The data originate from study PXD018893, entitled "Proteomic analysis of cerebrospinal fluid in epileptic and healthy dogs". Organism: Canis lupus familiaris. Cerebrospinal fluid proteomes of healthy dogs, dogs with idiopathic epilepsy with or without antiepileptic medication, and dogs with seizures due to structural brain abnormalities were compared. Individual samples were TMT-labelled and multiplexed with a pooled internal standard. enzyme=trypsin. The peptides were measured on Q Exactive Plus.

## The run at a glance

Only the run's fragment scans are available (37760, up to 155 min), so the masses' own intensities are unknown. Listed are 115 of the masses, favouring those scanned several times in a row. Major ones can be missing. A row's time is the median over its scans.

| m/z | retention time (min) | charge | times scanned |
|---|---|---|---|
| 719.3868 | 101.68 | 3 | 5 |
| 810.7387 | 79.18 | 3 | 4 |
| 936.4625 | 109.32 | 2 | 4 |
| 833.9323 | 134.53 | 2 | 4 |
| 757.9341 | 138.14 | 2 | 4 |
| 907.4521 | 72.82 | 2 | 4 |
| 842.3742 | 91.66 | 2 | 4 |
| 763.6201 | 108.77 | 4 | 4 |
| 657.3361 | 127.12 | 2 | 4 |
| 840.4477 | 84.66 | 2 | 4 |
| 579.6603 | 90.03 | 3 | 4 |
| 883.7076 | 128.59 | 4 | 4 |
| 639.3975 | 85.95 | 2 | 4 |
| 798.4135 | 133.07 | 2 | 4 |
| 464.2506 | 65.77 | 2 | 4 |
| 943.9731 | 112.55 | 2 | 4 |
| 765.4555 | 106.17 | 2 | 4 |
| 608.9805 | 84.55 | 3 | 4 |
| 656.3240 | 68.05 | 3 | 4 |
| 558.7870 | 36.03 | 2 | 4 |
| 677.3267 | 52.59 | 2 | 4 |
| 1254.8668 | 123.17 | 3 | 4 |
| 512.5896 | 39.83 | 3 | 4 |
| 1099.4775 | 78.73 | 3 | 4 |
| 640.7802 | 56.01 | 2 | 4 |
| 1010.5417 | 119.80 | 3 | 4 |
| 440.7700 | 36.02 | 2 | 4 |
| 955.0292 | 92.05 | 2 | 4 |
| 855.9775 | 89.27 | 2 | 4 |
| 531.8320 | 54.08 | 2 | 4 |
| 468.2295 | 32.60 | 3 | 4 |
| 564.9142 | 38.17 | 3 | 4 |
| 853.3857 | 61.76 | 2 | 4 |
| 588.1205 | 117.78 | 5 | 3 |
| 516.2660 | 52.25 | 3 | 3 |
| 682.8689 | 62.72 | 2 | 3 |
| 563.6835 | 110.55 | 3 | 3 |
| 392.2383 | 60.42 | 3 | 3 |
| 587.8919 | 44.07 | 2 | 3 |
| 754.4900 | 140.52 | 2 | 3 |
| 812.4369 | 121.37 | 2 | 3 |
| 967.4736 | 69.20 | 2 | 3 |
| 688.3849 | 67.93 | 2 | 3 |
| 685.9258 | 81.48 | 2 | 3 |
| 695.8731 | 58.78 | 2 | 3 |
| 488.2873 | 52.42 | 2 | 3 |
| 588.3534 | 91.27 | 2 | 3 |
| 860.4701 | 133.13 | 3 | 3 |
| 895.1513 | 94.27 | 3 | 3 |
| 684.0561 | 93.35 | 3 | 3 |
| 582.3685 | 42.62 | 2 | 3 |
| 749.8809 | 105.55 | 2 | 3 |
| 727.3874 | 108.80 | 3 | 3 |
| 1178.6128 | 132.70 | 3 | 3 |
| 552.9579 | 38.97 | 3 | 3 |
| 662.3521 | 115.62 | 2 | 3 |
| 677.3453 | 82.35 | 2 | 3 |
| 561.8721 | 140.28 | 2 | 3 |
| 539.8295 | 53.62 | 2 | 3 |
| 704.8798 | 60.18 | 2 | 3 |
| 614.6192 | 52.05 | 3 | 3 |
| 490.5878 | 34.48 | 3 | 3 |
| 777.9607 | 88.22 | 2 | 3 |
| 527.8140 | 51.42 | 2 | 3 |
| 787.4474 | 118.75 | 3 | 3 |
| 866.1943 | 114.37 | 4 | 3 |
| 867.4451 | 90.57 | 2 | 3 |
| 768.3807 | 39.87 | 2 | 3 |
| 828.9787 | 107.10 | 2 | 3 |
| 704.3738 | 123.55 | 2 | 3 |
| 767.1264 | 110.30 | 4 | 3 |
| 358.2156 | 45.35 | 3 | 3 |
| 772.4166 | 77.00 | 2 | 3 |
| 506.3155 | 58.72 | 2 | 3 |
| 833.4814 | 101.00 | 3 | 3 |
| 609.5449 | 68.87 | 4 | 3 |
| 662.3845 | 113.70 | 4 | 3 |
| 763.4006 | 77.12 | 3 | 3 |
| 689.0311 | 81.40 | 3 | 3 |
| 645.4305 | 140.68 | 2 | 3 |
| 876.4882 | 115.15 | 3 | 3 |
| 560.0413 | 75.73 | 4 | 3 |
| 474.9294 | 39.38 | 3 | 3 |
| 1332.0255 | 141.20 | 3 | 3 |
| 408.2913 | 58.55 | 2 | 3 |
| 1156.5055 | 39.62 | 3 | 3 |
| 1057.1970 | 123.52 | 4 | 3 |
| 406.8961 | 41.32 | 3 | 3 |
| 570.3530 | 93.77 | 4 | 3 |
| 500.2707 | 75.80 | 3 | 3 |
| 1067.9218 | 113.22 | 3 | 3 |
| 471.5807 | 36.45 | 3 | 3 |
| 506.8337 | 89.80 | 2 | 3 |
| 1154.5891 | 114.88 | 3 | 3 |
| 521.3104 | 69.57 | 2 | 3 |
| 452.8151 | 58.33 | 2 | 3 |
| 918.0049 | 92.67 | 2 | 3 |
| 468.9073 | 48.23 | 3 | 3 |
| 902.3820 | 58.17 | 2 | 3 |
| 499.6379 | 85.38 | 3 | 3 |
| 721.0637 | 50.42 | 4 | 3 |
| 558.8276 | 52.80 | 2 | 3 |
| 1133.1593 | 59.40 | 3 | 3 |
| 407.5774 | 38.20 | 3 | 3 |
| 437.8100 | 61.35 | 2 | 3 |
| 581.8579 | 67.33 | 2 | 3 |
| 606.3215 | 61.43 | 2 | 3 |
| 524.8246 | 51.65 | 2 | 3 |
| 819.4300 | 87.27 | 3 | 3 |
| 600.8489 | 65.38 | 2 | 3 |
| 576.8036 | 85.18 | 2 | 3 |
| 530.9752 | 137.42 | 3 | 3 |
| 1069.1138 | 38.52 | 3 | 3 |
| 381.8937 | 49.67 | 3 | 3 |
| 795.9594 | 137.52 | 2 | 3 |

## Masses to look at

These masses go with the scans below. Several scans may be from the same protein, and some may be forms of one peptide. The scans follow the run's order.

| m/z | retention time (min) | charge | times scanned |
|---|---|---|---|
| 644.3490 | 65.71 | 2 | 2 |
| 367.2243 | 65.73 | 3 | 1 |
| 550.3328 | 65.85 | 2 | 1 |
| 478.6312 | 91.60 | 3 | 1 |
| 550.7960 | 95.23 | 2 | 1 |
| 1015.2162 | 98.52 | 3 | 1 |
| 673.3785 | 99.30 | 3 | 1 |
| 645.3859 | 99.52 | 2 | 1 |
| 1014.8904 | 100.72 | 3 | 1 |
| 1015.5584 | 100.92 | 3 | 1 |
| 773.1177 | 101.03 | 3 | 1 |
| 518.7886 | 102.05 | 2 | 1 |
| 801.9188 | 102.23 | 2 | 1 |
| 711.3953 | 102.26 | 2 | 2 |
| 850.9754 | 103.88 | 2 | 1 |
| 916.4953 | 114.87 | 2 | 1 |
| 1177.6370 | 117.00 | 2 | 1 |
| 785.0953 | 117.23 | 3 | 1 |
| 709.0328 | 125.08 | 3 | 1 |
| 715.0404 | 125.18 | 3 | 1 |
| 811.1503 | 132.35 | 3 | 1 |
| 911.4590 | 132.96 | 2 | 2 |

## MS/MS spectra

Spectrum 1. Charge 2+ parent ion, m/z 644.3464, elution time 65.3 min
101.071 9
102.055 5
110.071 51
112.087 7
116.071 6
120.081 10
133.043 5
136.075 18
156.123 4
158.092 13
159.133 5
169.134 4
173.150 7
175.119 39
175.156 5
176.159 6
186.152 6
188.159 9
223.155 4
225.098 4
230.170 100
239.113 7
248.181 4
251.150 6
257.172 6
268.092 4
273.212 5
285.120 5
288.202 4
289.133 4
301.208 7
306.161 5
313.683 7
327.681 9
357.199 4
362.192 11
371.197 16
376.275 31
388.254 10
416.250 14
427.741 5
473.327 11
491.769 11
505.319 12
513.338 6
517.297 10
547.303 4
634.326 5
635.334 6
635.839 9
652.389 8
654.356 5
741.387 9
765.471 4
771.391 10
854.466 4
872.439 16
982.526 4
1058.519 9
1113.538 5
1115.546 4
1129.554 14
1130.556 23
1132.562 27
Fragment assignments:
m/z 175.12: y1
m/z 306.16: y2
m/z 547.30: y4
m/z 771.39: y6
m/z 872.44: y7
m/z 416.25: b1
m/z 517.30: b2
m/z 654.36: b3
m/z 741.39: b4
m/z 371.20: b4(2+)
m/z 854.47: b5
m/z 427.74: b5(2+)
m/z 982.53: b6
m/z 491.77: b6(2+)
m/z 158.09: y1-17
m/z 289.13: y2-17
m/z 362.19: b4-18(2+)
m/z 388.25: a1
m/z 635.33: parent-18(2+)
m/z 101.07: Q immonium
m/z 110.07: H immonium
m/z 112.09: R-17 immonium
m/z 230.17: tag ion
m/z 635.84: parent-18(2+) M+1
Ranking:
1. [+229.1629]-WTHSLQMR (99%)
Source protein: Serpin family A member 3 (SERPINA3, A0A8P0NIS8)

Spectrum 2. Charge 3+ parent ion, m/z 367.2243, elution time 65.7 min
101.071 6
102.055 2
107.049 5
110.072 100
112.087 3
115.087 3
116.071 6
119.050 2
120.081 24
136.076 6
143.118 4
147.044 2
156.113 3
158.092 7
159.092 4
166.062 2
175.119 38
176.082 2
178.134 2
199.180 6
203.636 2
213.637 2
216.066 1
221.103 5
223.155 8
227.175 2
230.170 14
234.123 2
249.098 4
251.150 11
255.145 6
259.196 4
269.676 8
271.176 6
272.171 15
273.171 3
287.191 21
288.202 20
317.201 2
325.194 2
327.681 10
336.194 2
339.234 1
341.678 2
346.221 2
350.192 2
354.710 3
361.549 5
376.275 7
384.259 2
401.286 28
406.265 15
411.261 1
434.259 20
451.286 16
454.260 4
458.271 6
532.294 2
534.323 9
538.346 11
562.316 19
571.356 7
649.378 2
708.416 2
Fragment assignments:
m/z 175.12: y1
m/z 288.20: y2
m/z 401.29: y3
m/z 538.35: y4
m/z 269.68: y4(2+)
m/z 287.19: b1
m/z 434.26: b2
m/z 562.32: b3
m/z 350.19: b4(2+)
m/z 158.09: y1-17
m/z 271.18: y2-17
m/z 384.26: y3-17
m/z 649.38: y5-17
m/z 325.19: y5-17(2+)
m/z 341.68: b4-17(2+)
m/z 259.20: a1
m/z 406.27: a2
m/z 534.32: a3
m/z 361.55: parent-17(3+)
m/z 199.18: internal-LL-28
m/z 223.16: internal-HL-28
m/z 227.18: internal-LL
m/z 251.15: internal-HL
m/z 101.07: Q immonium
m/z 110.07: H immonium
m/z 112.09: R-17 immonium
m/z 120.08: F immonium
m/z 230.17: tag ion
Ranking:
1. [+229.1629]-GFQHLLR (99%)
Source protein: Serpin family A member 3 (SERPINA3, A0A8P0NIS8)

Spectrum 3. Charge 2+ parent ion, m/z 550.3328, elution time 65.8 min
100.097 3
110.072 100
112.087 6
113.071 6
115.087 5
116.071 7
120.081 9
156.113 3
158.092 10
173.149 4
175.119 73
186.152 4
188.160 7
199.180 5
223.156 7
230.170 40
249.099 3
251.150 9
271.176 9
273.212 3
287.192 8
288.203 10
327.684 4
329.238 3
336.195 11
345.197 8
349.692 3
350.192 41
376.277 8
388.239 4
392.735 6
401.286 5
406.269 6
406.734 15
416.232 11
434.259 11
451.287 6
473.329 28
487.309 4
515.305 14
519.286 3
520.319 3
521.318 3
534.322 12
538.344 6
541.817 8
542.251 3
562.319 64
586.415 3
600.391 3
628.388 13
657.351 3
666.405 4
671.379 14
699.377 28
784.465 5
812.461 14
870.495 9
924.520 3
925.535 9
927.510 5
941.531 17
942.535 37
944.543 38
Same neutral mass as scan 2, at another charge and at about the same time. Recurring here: scan 2's b1, b2, b3, b4(2+), y1, y2, y3 and y4.
Fragment assignments:
m/z 175.12: y1
m/z 288.20: y2
m/z 401.29: y3
m/z 538.34: y4
m/z 666.41: y5
m/z 287.19: b1
m/z 434.26: b2
m/z 562.32: b3
m/z 699.38: b4
m/z 350.19: b4(2+)
m/z 812.46: b5
m/z 406.73: b5(2+)
m/z 158.09: y1-17
m/z 271.18: y2-17
m/z 521.32: y4-17
m/z 406.27: a2
m/z 534.32: a3
m/z 671.38: a4
m/z 784.47: a5
m/z 541.82: parent-17(2+)
m/z 223.16: internal-HL-28
m/z 251.15: internal-HL
m/z 110.07: H immonium
m/z 112.09: R-17 immonium
m/z 120.08: F immonium
m/z 230.17: tag ion
Ranking:
1. [+229.1629]-GFQHLLR (99%)
Source protein: Serpin family A member 3 (SERPINA3, A0A8P0NIS8)

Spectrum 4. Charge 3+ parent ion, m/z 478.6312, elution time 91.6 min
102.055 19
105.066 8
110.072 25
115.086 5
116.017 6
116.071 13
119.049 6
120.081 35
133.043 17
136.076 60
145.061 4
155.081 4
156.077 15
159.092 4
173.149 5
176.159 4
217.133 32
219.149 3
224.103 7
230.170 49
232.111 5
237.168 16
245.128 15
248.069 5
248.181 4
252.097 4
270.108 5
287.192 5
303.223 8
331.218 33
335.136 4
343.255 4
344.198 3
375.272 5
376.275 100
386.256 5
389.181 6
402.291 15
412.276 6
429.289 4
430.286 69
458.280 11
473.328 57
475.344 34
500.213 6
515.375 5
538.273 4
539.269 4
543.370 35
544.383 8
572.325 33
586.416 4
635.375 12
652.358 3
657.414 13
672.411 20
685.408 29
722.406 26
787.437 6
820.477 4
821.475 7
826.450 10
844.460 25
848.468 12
Fragment assignments:
m/z 376.28: y1
m/z 473.33: y2
m/z 237.17: y2(2+)
m/z 586.42: y3
m/z 343.26: b1
m/z 458.28: b2
m/z 572.33: b3
m/z 685.41: b4
m/z 848.47: b5
m/z 430.29: a2
m/z 657.41: a4
m/z 820.48: a5
m/z 136.08: Y immonium
m/z 230.17: tag ion
Ranking:
1. [+229.1629]-IDNLYLPK[+229.1629] (99%)
Source protein: Serpin family A member 3 (SERPINA3, A0A8P0NIS8)

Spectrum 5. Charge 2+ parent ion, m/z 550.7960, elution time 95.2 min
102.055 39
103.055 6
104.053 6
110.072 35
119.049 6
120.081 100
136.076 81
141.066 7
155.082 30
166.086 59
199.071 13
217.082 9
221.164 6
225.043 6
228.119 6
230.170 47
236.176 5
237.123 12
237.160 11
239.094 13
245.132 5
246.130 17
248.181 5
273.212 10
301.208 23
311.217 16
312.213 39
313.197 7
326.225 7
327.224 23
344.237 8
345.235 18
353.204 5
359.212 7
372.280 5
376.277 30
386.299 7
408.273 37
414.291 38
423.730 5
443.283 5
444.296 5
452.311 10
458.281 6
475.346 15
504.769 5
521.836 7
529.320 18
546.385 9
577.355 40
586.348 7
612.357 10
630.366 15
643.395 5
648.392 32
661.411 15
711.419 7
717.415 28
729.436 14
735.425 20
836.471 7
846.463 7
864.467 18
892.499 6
Fragment assignments:
m/z 166.09: y1
m/z 237.12: y2
m/z 301.21: b1
m/z 414.29: b2
m/z 577.36: b3
m/z 648.39: b4
m/z 735.43: b5
m/z 864.47: b6
m/z 717.42: b5-18
m/z 846.46: b6-18
m/z 273.21: a1
m/z 386.30: a2
m/z 836.47: a6
m/z 199.07: internal-SE-18
m/z 217.08: internal-SE
m/z 102.06: E immonium
m/z 120.08: F immonium
m/z 136.08: Y immonium
m/z 230.17: tag ion
Ranking:
1. [+229.1629]-ALYASEAF (99%)
Source protein: Serpin family A member 3 (SERPINA3, A0A8P0NIS8)

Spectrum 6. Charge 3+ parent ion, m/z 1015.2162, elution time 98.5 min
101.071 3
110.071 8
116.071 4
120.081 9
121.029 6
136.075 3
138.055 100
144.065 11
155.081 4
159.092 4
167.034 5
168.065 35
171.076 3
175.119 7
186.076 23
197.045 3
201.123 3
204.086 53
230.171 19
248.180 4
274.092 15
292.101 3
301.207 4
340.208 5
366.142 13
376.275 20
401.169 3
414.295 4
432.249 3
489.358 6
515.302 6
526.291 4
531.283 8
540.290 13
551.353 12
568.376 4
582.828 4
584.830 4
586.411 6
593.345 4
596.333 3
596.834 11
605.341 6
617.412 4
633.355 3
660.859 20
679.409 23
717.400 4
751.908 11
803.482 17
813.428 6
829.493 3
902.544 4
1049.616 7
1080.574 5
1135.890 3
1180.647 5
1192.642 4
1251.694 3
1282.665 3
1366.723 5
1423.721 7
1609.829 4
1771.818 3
Fragment assignments:
m/z 376.28: y1
m/z 489.36: y2
m/z 617.41: y3
m/z 803.48: y5
m/z 902.54: y6
m/z 1049.62: y7
m/z 1180.65: y8
m/z 1251.69: y9
m/z 1366.72: y10
m/z 1609.83: y13
m/z 301.21: b1
m/z 414.30: b2
m/z 551.35: b3
m/z 679.41: b4
m/z 340.21: b4(2+)
m/z 432.25: b6(2+)
m/z 540.29: b8(2+)
m/z 1192.64: b9
m/z 596.83: b9(2+)
m/z 660.86: b10(2+)
m/z 717.40: b11(2+)
m/z 531.28: b8-18(2+)
m/z 751.91: b12-18(2+)
m/z 401.17: internal-PSSE
m/z 101.07: Q immonium
m/z 110.07: H immonium
m/z 120.08: F immonium
m/z 230.17: tag ion
Ranking:
1. [+229.1629]-ALHQPSSELQLSVGN[+0.9840]AMFVGEQLK[+229.1629] via the M+1 peak (90%)
Source protein: Serpin family A member 3 (SERPINA3, A0A8P0NIS8)

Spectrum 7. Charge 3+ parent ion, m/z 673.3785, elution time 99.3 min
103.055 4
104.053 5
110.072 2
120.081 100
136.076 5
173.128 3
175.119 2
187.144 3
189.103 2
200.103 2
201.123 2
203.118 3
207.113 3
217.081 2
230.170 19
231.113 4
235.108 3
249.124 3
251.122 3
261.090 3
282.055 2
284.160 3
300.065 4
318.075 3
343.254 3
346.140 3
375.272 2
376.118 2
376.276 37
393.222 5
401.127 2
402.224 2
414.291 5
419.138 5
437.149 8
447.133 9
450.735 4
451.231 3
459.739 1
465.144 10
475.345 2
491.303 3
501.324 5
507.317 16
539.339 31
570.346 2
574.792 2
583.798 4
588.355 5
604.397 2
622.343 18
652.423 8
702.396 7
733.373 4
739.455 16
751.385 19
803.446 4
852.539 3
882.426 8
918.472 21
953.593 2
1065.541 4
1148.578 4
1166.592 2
Fragment assignments:
m/z 376.28: y1
m/z 539.34: y2
m/z 652.42: y3
m/z 739.46: y4
m/z 852.54: y5
m/z 953.59: y6
m/z 343.25: b1
m/z 414.29: b2
m/z 501.32: b3
m/z 588.36: b4
m/z 702.40: b5
m/z 803.45: b6
m/z 918.47: b7
m/z 1065.54: b8
m/z 1166.59: b9
m/z 570.35: b4-18
m/z 1148.58: b9-18
m/z 173.13: internal-LS-28
m/z 201.12: internal-LS
m/z 217.08: internal-TD
m/z 231.11: internal-FT-18
m/z 249.12: internal-FT
m/z 120.08: F immonium
m/z 136.08: Y immonium
m/z 230.17: tag ion
Ranking:
1. [+229.1629]-LASSNTDFTLSLYK[+229.1629] (99%)
Source protein: Serpin family A member 3 (SERPINA3, A0A8P0NIS8)

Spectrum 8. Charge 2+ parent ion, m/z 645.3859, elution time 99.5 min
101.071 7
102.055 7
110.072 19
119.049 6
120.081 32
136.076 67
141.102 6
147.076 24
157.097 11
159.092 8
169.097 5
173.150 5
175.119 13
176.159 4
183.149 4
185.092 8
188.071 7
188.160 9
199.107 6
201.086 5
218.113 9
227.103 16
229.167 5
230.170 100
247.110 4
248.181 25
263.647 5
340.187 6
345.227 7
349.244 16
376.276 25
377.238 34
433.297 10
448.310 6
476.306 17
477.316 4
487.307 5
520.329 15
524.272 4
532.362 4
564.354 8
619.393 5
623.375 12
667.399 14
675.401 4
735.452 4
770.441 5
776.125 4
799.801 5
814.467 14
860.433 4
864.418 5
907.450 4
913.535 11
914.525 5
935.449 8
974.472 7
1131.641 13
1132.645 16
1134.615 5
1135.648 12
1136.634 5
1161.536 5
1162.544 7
Fragment assignments:
m/z 376.28: y1
m/z 433.30: y2
m/z 520.33: y3
m/z 667.40: y4
m/z 814.47: y5
m/z 913.54: y6
m/z 377.24: b1
m/z 476.31: b2
m/z 623.38: b3
m/z 770.44: b4
m/z 349.24: a1
m/z 448.31: a2
m/z 120.08: F immonium
m/z 230.17: tag ion
Ranking:
1. [+229.1629]-FVFFSGK[+229.1629] (99%)
Source protein: a variant or close relative of Serpin family A member 3 (SERPINA3, A0A8P0NIS8)

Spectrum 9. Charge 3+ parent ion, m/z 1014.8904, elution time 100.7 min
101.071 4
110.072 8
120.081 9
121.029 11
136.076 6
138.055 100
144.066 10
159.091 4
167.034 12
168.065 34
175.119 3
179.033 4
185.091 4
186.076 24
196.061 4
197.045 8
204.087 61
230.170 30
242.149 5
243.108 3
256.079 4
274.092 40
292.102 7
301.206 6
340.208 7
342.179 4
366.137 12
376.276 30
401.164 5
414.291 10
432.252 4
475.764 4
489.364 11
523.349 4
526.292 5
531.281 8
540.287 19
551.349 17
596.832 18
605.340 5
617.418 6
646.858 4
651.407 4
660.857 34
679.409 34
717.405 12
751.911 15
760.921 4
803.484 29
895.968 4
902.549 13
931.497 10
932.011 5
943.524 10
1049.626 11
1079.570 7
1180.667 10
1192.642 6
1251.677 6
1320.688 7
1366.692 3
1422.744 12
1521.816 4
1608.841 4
Fragment assignments:
m/z 376.28: y1
m/z 489.36: y2
m/z 617.42: y3
m/z 803.48: y5
m/z 902.55: y6
m/z 1049.63: y7
m/z 1180.67: y8
m/z 1251.68: y9
m/z 1422.74: y11
m/z 1521.82: y12
m/z 1608.84: y13
m/z 301.21: b1
m/z 414.29: b2
m/z 551.35: b3
m/z 679.41: b4
m/z 340.21: b4(2+)
m/z 432.25: b6(2+)
m/z 475.76: b7(2+)
m/z 1079.57: b8
m/z 540.29: b8(2+)
m/z 1192.64: b9
m/z 596.83: b9(2+)
m/z 1320.69: b10
m/z 660.86: b10(2+)
m/z 717.41: b11(2+)
m/z 760.92: b12(2+)
m/z 895.97: b15(2+)
m/z 931.50: b16(2+)
m/z 531.28: b8-18(2+)
m/z 751.91: b12-18(2+)
m/z 523.35: a3
m/z 185.09: internal-PS
m/z 242.15: internal-LQ
m/z 243.11: internal-GNA
m/z 342.18: internal-VGNA
m/z 401.16: internal-PSSE
m/z 101.07: Q immonium
m/z 110.07: H immonium
m/z 120.08: F immonium
m/z 230.17: tag ion
Ranking:
1. [+229.1629]-ALHQPSSELQLSVGNAMFVGEQLK[+229.1629] via the M+1 peak (99%)
Source protein: Serpin family A member 3 (SERPINA3, A0A8P0NIS8)

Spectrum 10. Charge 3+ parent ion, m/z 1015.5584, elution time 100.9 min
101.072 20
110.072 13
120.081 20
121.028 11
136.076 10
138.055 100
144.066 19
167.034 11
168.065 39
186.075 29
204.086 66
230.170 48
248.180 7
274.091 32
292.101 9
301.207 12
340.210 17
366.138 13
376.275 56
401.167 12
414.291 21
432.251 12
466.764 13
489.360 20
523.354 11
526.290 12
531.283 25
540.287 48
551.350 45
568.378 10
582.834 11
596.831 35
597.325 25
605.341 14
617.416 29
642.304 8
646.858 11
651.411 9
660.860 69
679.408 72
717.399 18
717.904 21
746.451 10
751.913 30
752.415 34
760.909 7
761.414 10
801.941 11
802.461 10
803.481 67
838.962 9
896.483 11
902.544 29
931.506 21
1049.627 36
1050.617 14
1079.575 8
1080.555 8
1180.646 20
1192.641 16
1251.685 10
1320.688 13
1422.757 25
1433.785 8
Fragment assignments:
m/z 376.28: y1
m/z 489.36: y2
m/z 617.42: y3
m/z 746.45: y4
m/z 803.48: y5
m/z 902.54: y6
m/z 1049.63: y7
m/z 1180.65: y8
m/z 1251.69: y9
m/z 1422.76: y11
m/z 761.41: y12(2+)
m/z 301.21: b1
m/z 414.29: b2
m/z 551.35: b3
m/z 679.41: b4
m/z 340.21: b4(2+)
m/z 432.25: b6(2+)
m/z 1079.58: b8
m/z 540.29: b8(2+)
m/z 1192.64: b9
m/z 596.83: b9(2+)
m/z 1320.69: b10
m/z 660.86: b10(2+)
m/z 1433.79: b11
m/z 717.40: b11(2+)
m/z 760.91: b12(2+)
m/z 838.96: b14(2+)
m/z 931.51: b16(2+)
m/z 466.76: b7-18(2+)
m/z 531.28: b8-18(2+)
m/z 751.91: b12-18(2+)
m/z 752.42: b12-17(2+)
m/z 801.94: b13-17(2+)
m/z 523.35: a3
m/z 651.41: a4
m/z 401.17: internal-PSSE
m/z 642.30: internal-PSSELQ
m/z 101.07: Q immonium
m/z 110.07: H immonium
m/z 120.08: F immonium
m/z 230.17: tag ion
m/z 717.90: b11(2+) M+1
Ranking:
1. [+229.1629]-ALHQPSSELQLSVGNAMFVGEQLK[+229.1629] via the M+3 peak (99%)
Source protein: Serpin family A member 3 (SERPINA3, A0A8P0NIS8)

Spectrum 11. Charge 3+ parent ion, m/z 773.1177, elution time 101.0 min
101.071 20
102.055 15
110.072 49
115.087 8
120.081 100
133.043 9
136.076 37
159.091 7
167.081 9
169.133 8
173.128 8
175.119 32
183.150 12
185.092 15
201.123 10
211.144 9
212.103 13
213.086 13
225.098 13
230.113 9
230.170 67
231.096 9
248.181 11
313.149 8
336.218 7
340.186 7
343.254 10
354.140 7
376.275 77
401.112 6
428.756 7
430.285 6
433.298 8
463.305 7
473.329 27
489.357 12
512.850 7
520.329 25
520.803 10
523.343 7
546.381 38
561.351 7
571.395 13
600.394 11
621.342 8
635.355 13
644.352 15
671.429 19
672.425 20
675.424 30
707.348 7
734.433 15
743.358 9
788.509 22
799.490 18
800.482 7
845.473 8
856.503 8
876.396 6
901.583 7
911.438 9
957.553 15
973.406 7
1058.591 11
Fragment assignments:
m/z 376.28: y1
m/z 489.36: y2
m/z 546.38: y3
m/z 675.42: y4
m/z 788.51: y5
m/z 901.58: y6
m/z 343.25: b1
m/z 430.29: b2
m/z 600.39: b4
m/z 671.43: b5
m/z 799.49: b6
m/z 856.50: b7
m/z 957.55: b8
m/z 1058.59: b9
m/z 101.07: Q immonium
m/z 102.06: E immonium
m/z 230.17: tag ion
Ranking:
1. [+229.1629]-LSLGAQGTTQTEILEGLK[+229.1629] (99%)
Source protein: Serpin family A member 3 (SERPINA3, A0A8P0NIS8)

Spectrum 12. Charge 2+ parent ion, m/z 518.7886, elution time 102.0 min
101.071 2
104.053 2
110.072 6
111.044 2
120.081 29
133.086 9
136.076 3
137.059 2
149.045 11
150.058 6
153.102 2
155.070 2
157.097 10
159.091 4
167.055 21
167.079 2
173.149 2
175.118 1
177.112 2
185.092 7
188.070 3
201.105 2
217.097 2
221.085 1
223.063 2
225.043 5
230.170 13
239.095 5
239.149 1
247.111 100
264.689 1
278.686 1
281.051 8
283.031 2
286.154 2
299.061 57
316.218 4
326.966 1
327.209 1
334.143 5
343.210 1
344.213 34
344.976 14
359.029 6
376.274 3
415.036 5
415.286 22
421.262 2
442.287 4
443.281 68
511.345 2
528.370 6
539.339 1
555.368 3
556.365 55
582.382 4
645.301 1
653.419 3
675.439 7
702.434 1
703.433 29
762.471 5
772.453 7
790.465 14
Fragment assignments:
m/z 150.06: y1
m/z 247.11: y2
m/z 334.14: y3
m/z 344.21: b1
m/z 443.28: b2
m/z 556.37: b3
m/z 703.43: b4
m/z 790.47: b5
m/z 539.34: b3-17
m/z 772.45: b5-18
m/z 316.22: a1
m/z 415.29: a2
m/z 528.37: a3
m/z 675.44: a4
m/z 762.47: a5
m/z 157.10: internal-SP-28
m/z 185.09: internal-SP
m/z 104.05: M immonium
m/z 120.08: F immonium
m/z 230.17: tag ion
Ranking:
1. [+229.1629]-NVIFSPM (98%)
Source protein: Serpin family A member 3 (SERPINA3, A0A8P0NIS8)

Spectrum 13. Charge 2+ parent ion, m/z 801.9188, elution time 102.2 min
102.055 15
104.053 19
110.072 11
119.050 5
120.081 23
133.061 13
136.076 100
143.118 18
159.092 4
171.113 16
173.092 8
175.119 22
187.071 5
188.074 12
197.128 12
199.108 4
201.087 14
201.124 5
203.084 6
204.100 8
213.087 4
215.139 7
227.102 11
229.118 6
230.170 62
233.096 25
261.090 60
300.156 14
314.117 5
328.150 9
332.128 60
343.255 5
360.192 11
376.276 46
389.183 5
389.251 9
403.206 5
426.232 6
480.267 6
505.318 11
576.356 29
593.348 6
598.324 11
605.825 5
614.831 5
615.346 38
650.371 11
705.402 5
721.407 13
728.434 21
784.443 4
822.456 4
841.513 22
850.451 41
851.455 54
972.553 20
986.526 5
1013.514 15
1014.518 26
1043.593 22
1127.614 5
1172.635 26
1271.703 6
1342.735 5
Fragment assignments:
m/z 175.12: y1
m/z 389.25: y3
m/z 615.35: y5
m/z 728.43: y6
m/z 841.51: y7
m/z 972.55: y8
m/z 1043.59: y9
m/z 1172.64: y10
m/z 1271.70: y11
m/z 1342.74: y12
m/z 261.09: b2
m/z 332.13: b3
m/z 598.32: y5-17
m/z 314.12: b3-18
m/z 233.10: a2
m/z 300.16: internal-EAV
m/z 328.15: internal-PET
m/z 102.06: E immonium
m/z 104.05: M immonium
Ranking:
1. MEAVEAMLLPETLR (99%)
Source protein: Serpin family A member 3 (SERPINA3, A0A8P0NIS8)

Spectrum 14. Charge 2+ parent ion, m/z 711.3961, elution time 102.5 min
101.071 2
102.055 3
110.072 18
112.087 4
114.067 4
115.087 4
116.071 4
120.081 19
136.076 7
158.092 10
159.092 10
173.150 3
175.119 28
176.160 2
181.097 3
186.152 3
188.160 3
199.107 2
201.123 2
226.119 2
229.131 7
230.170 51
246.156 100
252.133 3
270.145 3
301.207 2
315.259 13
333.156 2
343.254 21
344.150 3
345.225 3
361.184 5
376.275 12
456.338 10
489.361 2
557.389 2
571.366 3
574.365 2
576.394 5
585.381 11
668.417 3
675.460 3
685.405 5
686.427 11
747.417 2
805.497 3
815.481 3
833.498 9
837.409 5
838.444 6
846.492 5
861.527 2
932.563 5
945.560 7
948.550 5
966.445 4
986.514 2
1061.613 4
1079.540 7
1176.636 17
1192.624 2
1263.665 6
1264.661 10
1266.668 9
Fragment assignments:
m/z 175.12: y1
m/z 246.16: y2
m/z 361.18: y3
m/z 837.41: y7
m/z 966.45: y8
m/z 1079.54: y9
m/z 343.25: b1
m/z 456.34: b2
m/z 585.38: b3
m/z 686.43: b4
m/z 833.50: b5
m/z 932.56: b6
m/z 1061.61: b7
m/z 1176.64: b8
m/z 158.09: y1-17
m/z 229.13: y2-17
m/z 668.42: b4-18
m/z 815.48: b5-18
m/z 315.26: a1
m/z 557.39: a3
m/z 805.50: a5
m/z 102.06: E immonium
m/z 112.09: R-17 immonium
m/z 120.08: F immonium
m/z 230.17: tag ion
Ranking:
1. [+229.1629]-LLETFVEDAR (99%)
Source protein: Serpin family A member 3 (SERPINA3, A0A8P0NIS8)

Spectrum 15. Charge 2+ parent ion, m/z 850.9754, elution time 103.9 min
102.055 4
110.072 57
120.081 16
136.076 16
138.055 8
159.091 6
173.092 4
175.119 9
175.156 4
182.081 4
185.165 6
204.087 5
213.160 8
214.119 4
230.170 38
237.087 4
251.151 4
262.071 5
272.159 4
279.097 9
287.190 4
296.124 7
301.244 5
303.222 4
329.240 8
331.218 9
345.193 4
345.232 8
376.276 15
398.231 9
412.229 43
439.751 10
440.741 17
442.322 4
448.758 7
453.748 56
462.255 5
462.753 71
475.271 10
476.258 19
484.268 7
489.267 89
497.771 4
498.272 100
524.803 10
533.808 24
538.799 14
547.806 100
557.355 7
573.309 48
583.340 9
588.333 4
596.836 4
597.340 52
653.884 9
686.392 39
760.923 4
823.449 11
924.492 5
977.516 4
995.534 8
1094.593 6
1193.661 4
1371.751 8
Fragment assignments:
m/z 182.08: y1
m/z 296.12: y2
m/z 345.19: b1
m/z 573.31: b3
m/z 686.39: b4
m/z 823.45: b5
m/z 924.49: b6
m/z 462.75: b6(2+)
m/z 995.53: b7
m/z 498.27: b7(2+)
m/z 1094.59: b8
m/z 547.81: b8(2+)
m/z 1193.66: b9
m/z 597.34: b9(2+)
m/z 653.88: b10(2+)
m/z 279.10: y2-17
m/z 453.75: b6-18(2+)
m/z 977.52: b7-18
m/z 489.27: b7-18(2+)
m/z 538.80: b8-18(2+)
m/z 588.33: b9-18(2+)
m/z 173.09: internal-TA
m/z 185.17: internal-VL-28
m/z 213.16: internal-VL
m/z 214.12: internal-VN
m/z 251.15: internal-LH
m/z 272.16: internal-TAV
m/z 110.07: H immonium
m/z 136.08: Y immonium
m/z 230.17: tag ion
Ranking:
1. [+229.1629]-DLDLHTAVVLVNY (99%)
Source protein: Serpin family A member 3 (SERPINA3, A0A8P0NIS8)

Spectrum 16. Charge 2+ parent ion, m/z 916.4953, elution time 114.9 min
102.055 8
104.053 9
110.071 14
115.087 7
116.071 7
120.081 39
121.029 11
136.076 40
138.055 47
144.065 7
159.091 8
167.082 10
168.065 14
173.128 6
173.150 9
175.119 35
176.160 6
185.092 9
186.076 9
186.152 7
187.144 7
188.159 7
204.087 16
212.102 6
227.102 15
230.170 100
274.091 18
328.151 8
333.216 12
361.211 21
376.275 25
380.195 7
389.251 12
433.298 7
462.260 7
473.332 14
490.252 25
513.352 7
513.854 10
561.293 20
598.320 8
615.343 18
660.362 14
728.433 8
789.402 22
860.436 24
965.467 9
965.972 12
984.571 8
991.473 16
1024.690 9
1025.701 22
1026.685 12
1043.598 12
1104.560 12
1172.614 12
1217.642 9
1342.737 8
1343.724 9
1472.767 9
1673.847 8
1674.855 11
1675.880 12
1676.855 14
Relative to scan 13, this peptide measures about 229.15 Da heavier. Recurring here: scan 13's y1, y3, y5, y6, y9, y10 and y12. Shifted by that mass: that scan's b2 to 490.25, b3 to 561.29.
Fragment assignments:
m/z 175.12: y1
m/z 389.25: y3
m/z 615.34: y5
m/z 728.43: y6
m/z 1043.60: y9
m/z 1172.61: y10
m/z 1342.74: y12
m/z 361.21: b1
m/z 490.25: b2
m/z 561.29: b3
m/z 660.36: b4
m/z 789.40: b5
m/z 860.44: b6
m/z 991.47: b7
m/z 1104.56: b8
m/z 1217.64: b9
m/z 598.32: y5-17
m/z 333.22: a1
m/z 462.26: a2
m/z 328.15: internal-PET
m/z 102.06: E immonium
m/z 104.05: M immonium
m/z 230.17: tag ion
Ranking:
1. [+229.1629]-MEAVEAMLLPETLR (99%)
Source protein: Serpin family A member 3 (SERPINA3, A0A8P0NIS8)

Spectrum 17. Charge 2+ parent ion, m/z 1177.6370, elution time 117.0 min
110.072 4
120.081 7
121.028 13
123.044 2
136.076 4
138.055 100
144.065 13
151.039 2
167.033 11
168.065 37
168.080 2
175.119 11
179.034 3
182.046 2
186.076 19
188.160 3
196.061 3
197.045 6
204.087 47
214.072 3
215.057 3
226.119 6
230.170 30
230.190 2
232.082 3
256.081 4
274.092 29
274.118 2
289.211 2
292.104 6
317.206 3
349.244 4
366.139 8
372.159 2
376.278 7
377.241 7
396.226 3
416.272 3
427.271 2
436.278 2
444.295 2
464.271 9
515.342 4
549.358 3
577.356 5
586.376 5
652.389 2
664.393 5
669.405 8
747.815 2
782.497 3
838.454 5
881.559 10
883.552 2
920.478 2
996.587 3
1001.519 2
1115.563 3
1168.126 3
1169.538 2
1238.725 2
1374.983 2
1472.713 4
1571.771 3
Fragment assignments:
m/z 175.12: y1
m/z 444.30: y4
m/z 669.41: y6
m/z 782.50: y7
m/z 881.56: y8
m/z 996.59: y9
m/z 1238.73: y11
m/z 377.24: b1
m/z 464.27: b2
m/z 577.36: b3
m/z 664.39: b4
m/z 838.45: b6
m/z 1001.52: b7
m/z 1115.56: b8
m/z 1472.71: b11
m/z 1571.77: b12
m/z 427.27: y4-17
m/z 349.24: a1
m/z 436.28: a2
m/z 549.36: a3
m/z 1168.13: parent-18(2+)
m/z 396.23: internal-PQLG
m/z 120.08: F immonium
m/z 136.08: Y immonium
m/z 230.17: tag ion
Ranking:
1. [+229.1629]-FSISSSYNLEDVLPQLGVR via the M+1 peak (99%)
Source protein: Serpin family A member 3 (SERPINA3, A0A8P0NIS8)

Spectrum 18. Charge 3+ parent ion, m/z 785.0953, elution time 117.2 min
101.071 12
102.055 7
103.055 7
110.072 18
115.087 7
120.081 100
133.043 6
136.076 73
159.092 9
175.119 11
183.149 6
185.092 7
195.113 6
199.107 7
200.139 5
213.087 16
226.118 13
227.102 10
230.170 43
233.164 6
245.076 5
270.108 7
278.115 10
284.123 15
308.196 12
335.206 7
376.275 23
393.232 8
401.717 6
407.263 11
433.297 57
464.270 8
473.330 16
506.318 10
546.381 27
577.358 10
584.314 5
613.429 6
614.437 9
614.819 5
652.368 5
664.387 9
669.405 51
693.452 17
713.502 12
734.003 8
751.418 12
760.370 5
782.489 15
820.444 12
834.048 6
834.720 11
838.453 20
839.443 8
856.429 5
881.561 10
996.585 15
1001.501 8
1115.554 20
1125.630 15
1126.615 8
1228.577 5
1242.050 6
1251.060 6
Fragment assignments:
m/z 175.12: y1
m/z 669.41: y6
m/z 335.21: y6(2+)
m/z 782.49: y7
m/z 881.56: y8
m/z 996.59: y9
m/z 1125.63: y10
m/z 464.27: b2
m/z 577.36: b3
m/z 664.39: b4
m/z 751.42: b5
m/z 838.45: b6
m/z 1115.55: b8
m/z 820.44: b6-18
m/z 226.12: internal-PQ
m/z 245.08: internal-ED
m/z 278.12: internal-YN
m/z 101.07: Q immonium
m/z 102.06: E immonium
m/z 120.08: F immonium
m/z 136.08: Y immonium
m/z 230.17: tag ion
Ranking:
1. [+229.1629]-FSISSSYNLEDVLPQLGVR (99%)
Source protein: Serpin family A member 3 (SERPINA3, A0A8P0NIS8)

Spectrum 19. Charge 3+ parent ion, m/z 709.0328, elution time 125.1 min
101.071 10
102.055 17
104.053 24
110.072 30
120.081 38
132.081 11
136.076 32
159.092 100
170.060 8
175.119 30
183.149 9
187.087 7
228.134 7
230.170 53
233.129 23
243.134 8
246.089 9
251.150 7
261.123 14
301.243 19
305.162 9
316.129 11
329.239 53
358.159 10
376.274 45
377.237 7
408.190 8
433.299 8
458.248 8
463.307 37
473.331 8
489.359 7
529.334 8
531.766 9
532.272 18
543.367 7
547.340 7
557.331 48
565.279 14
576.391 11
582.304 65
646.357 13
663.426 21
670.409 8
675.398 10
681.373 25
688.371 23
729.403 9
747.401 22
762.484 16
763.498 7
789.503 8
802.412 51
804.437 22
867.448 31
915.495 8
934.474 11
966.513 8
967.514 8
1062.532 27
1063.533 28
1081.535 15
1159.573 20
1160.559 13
Fragment assignments:
m/z 175.12: y1
m/z 243.13: y3(2+)
m/z 582.30: y4
m/z 681.37: y5
m/z 867.45: y6
m/z 966.51: y7
m/z 1081.54: y8
m/z 329.24: b1
m/z 557.33: b3
m/z 688.37: b4
m/z 802.41: b5
m/z 915.50: b6
m/z 1159.57: b8
m/z 305.16: y2-17
m/z 565.28: y4-17
m/z 1063.53: y8-18
m/z 532.27: y8-18(2+)
m/z 301.24: a1
m/z 529.33: a3
m/z 228.13: internal-NL
m/z 233.13: internal-PY-28
m/z 246.09: internal-MN
m/z 261.12: internal-PY
m/z 358.16: internal-LED
m/z 408.19: internal-PYF
m/z 102.06: E immonium
m/z 104.05: M immonium
m/z 120.08: F immonium
m/z 136.08: Y immonium
m/z 159.09: W immonium
m/z 230.17: tag ion
m/z 967.51: y7 M+1
Ranking:
1. [+229.1629]-VPMMNLEDVWVPYFR (99%)
Source protein: Serpin family A member 3 (SERPINA3, A0A8P0NIS8)
Likely interfering peptide: [+229.1629]-DSITTWEILAVSLSK[+229.1629] (3+, m/z 707.74): y1 376.27, y2 463.31, y3 576.39, b4 646.36, y4 663.43, b7 1062.53

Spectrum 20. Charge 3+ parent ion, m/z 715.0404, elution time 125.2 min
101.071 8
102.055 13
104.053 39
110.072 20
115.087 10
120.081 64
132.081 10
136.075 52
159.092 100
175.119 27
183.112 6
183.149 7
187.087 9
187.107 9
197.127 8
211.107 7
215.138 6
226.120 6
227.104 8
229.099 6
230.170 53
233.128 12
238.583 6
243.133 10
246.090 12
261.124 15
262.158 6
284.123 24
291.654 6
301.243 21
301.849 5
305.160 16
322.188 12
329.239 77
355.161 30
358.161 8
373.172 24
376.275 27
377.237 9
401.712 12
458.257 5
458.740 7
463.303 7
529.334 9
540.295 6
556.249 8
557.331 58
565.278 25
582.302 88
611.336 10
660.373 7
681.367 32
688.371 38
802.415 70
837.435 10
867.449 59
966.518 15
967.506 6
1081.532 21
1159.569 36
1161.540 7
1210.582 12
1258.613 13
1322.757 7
Fragment assignments:
m/z 175.12: y1
m/z 322.19: y2
m/z 243.13: y3(2+)
m/z 582.30: y4
m/z 291.65: y4(2+)
m/z 681.37: y5
m/z 867.45: y6
m/z 966.52: y7
m/z 1081.53: y8
m/z 1210.58: y9
m/z 329.24: b1
m/z 557.33: b3
m/z 305.16: y2-17
m/z 565.28: y4-17
m/z 301.24: a1
m/z 529.33: a3
m/z 197.13: internal-VP
m/z 229.10: internal-PM
m/z 233.13: internal-PY-28
m/z 261.12: internal-PY
m/z 358.16: internal-LED
m/z 102.06: E immonium
m/z 104.05: M immonium
m/z 120.08: F immonium
m/z 136.08: Y immonium
m/z 159.09: W immonium
m/z 230.17: tag ion
Ranking:
1. [+229.1629]-VPMM[+15.9949]NLEDVWVPYFR via the M+2 peak (50%)
2. [+229.1629]-VPMMNLEDVW[+15.9949]VPYFR via the M+2 peak (35%)
Localization is not certain.
Source protein: Serpin family A member 3 (SERPINA3, A0A8P0NIS8)

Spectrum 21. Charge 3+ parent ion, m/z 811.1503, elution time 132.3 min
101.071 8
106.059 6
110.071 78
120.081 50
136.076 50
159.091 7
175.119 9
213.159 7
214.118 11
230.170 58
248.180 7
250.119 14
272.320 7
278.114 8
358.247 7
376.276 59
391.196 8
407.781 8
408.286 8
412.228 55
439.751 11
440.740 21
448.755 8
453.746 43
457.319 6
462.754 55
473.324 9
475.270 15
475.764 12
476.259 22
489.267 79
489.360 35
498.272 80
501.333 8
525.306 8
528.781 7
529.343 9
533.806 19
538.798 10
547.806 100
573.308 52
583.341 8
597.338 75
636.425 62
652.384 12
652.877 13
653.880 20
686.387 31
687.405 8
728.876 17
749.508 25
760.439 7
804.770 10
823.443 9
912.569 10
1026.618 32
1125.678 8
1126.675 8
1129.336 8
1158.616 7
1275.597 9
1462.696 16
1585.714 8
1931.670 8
Compared with scan 15, the neutral mass is about 730.49 Da heavier. The peaks in common include that scan's b3, b4, b5, b6(2+), b7(2+), b8(2+), b9(2+) and b10(2+). Shifted by that mass: scan 15's y1 to 912.57 (y5 here), y2 to 1026.62 (y6 here).
Fragment assignments:
m/z 376.28: y1
m/z 489.36: y2
m/z 636.43: y3
m/z 749.51: y4
m/z 912.57: y5
m/z 1026.62: y6
m/z 1125.68: y7
m/z 573.31: b3
m/z 686.39: b4
m/z 823.44: b5
m/z 412.23: b5(2+)
m/z 462.75: b6(2+)
m/z 498.27: b7(2+)
m/z 547.81: b8(2+)
m/z 597.34: b9(2+)
m/z 653.88: b10(2+)
m/z 760.44: b12(2+)
m/z 453.75: b6-18(2+)
m/z 489.27: b7-18(2+)
m/z 538.80: b8-18(2+)
m/z 213.16: internal-VL
m/z 214.12: internal-VN
m/z 250.12: internal-NY-28
m/z 278.11: internal-NY
m/z 391.20: internal-NYI
m/z 110.07: H immonium
m/z 120.08: F immonium
m/z 136.08: Y immonium
m/z 230.17: tag ion
m/z 1126.68: y7 M+1
Ranking:
1. [+229.1629]-DLDLHTAVVLVNYIFLK[+229.1629] (99%)
Source protein: Serpin family A member 3 (SERPINA3, A0A8P0NIS8)

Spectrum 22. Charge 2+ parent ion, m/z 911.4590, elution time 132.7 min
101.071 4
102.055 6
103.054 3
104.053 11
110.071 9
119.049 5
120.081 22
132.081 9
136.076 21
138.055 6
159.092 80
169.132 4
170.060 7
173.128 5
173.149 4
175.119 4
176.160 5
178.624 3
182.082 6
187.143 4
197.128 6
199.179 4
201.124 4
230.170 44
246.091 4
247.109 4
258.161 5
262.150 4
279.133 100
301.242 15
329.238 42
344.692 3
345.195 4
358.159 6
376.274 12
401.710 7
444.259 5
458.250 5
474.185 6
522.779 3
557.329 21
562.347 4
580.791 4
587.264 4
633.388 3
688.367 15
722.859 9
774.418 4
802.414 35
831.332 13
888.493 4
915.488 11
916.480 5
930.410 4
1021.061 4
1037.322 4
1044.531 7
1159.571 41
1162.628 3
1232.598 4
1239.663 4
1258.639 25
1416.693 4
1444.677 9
Compared with scan 19, the neutral mass is about 303.17 Da lighter. Recurring here: that scan's b1, b3, b4, b5, b6 and b8. Moved by the same mass: scan 19's y4 to 279.13 (y2 here).
Fragment assignments:
m/z 182.08: y1
m/z 279.13: y2
m/z 329.24: b1
m/z 557.33: b3
m/z 688.37: b4
m/z 802.41: b5
m/z 915.49: b6
m/z 1044.53: b7
m/z 1159.57: b8
m/z 1258.64: b9
m/z 301.24: a1
m/z 774.42: a5
m/z 169.13: internal-VP-28
m/z 197.13: internal-VP
m/z 246.09: internal-MN
m/z 358.16: internal-LED
m/z 474.19: internal-PMMN
m/z 587.26: internal-PMMNL
m/z 102.06: E immonium
m/z 104.05: M immonium
m/z 136.08: Y immonium
m/z 159.09: W immonium
m/z 230.17: tag ion
Ranking:
1. [+229.1629]-VPMMNLEDVWVPY (99%)
Source protein: Serpin family A member 3 (SERPINA3, A0A8P0NIS8)

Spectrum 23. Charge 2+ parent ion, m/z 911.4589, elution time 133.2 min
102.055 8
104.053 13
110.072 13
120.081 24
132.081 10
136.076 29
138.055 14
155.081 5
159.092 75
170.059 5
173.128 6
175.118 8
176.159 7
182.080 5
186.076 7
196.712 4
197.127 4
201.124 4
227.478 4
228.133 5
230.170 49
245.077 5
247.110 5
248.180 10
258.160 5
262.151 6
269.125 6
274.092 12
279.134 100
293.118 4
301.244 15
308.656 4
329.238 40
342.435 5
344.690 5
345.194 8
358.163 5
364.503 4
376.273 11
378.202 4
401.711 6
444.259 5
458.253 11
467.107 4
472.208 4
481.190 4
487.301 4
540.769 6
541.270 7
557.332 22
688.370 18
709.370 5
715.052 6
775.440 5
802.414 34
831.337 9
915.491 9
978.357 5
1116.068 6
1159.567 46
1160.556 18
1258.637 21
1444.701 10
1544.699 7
The same precursor as scan 22. The peaks in common include that scan's b3, b4, b5, b6, b8, b9, y1 and y2.
Fragment assignments:
m/z 182.08: y1
m/z 279.13: y2
m/z 378.20: y3
m/z 329.24: b1
m/z 557.33: b3
m/z 688.37: b4
m/z 802.41: b5
m/z 915.49: b6
m/z 1159.57: b8
m/z 1258.64: b9
m/z 301.24: a1
m/z 197.13: internal-VP
m/z 228.13: internal-NL
m/z 245.08: internal-ED
m/z 358.16: internal-LED
m/z 102.06: E immonium
m/z 104.05: M immonium
m/z 136.08: Y immonium
m/z 159.09: W immonium
m/z 230.17: tag ion
Ranking:
1. [+229.1629]-VPMMNLEDVWVPY (99%)
Source protein: Serpin family A member 3 (SERPINA3, A0A8P0NIS8)

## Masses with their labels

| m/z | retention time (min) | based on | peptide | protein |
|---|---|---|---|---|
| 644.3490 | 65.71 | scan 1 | [+229.1629]-WTHSLQMR | SERPINA3 |
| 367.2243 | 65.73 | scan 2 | [+229.1629]-GFQHLLR | SERPINA3 |
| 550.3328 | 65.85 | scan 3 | [+229.1629]-GFQHLLR | SERPINA3 |
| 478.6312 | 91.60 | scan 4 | [+229.1629]-IDNLYLPK[+229.1629] | SERPINA3 |
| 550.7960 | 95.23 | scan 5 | [+229.1629]-ALYASEAF | SERPINA3 |
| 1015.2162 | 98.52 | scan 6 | [+229.1629]-ALHQPSSELQLSVGN[+0.9840]AMFVGEQLK[+229.1629] via the M+1 peak | SERPINA3 |
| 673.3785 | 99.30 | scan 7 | [+229.1629]-LASSNTDFTLSLYK[+229.1629] | SERPINA3 |
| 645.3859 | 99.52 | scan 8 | [+229.1629]-FVFFSGK[+229.1629] | a variant or close relative of SERPINA3 |
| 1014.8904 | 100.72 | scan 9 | [+229.1629]-ALHQPSSELQLSVGNAMFVGEQLK[+229.1629] via the M+1 peak | SERPINA3 |
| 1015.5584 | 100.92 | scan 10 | [+229.1629]-ALHQPSSELQLSVGNAMFVGEQLK[+229.1629] via the M+3 peak | SERPINA3 |
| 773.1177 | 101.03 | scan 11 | [+229.1629]-LSLGAQGTTQTEILEGLK[+229.1629] | SERPINA3 |
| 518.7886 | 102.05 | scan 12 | [+229.1629]-NVIFSPM | SERPINA3 |
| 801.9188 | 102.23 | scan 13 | MEAVEAMLLPETLR | SERPINA3 |
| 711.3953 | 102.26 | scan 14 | [+229.1629]-LLETFVEDAR | SERPINA3 |
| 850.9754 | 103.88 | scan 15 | [+229.1629]-DLDLHTAVVLVNY | SERPINA3 |
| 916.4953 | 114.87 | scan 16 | [+229.1629]-MEAVEAMLLPETLR | SERPINA3 |
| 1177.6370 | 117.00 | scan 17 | [+229.1629]-FSISSSYNLEDVLPQLGVR via the M+1 peak | SERPINA3 |
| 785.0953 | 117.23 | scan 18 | [+229.1629]-FSISSSYNLEDVLPQLGVR | SERPINA3 |
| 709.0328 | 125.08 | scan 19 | [+229.1629]-VPMMNLEDVWVPYFR | SERPINA3 |
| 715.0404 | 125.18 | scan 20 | [+229.1629]-VPMM[+15.9949]NLEDVWVPYFR via the M+2 peak (site uncertain) | SERPINA3 |
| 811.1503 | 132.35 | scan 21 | [+229.1629]-DLDLHTAVVLVNYIFLK[+229.1629] | SERPINA3 |
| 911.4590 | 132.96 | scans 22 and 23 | [+229.1629]-VPMMNLEDVWVPY | SERPINA3 |

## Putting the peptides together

- Scans 1, 2, 3, 4, 5, 6, 7, 8, 9, 10, 11, 12, 13, 14, 15, 16, 17, 18, 19, 20, 21, 22 and 23: 16 peptides of Serpin family A member 3 (SERPINA3, A0A8P0NIS8) or of its close relatives.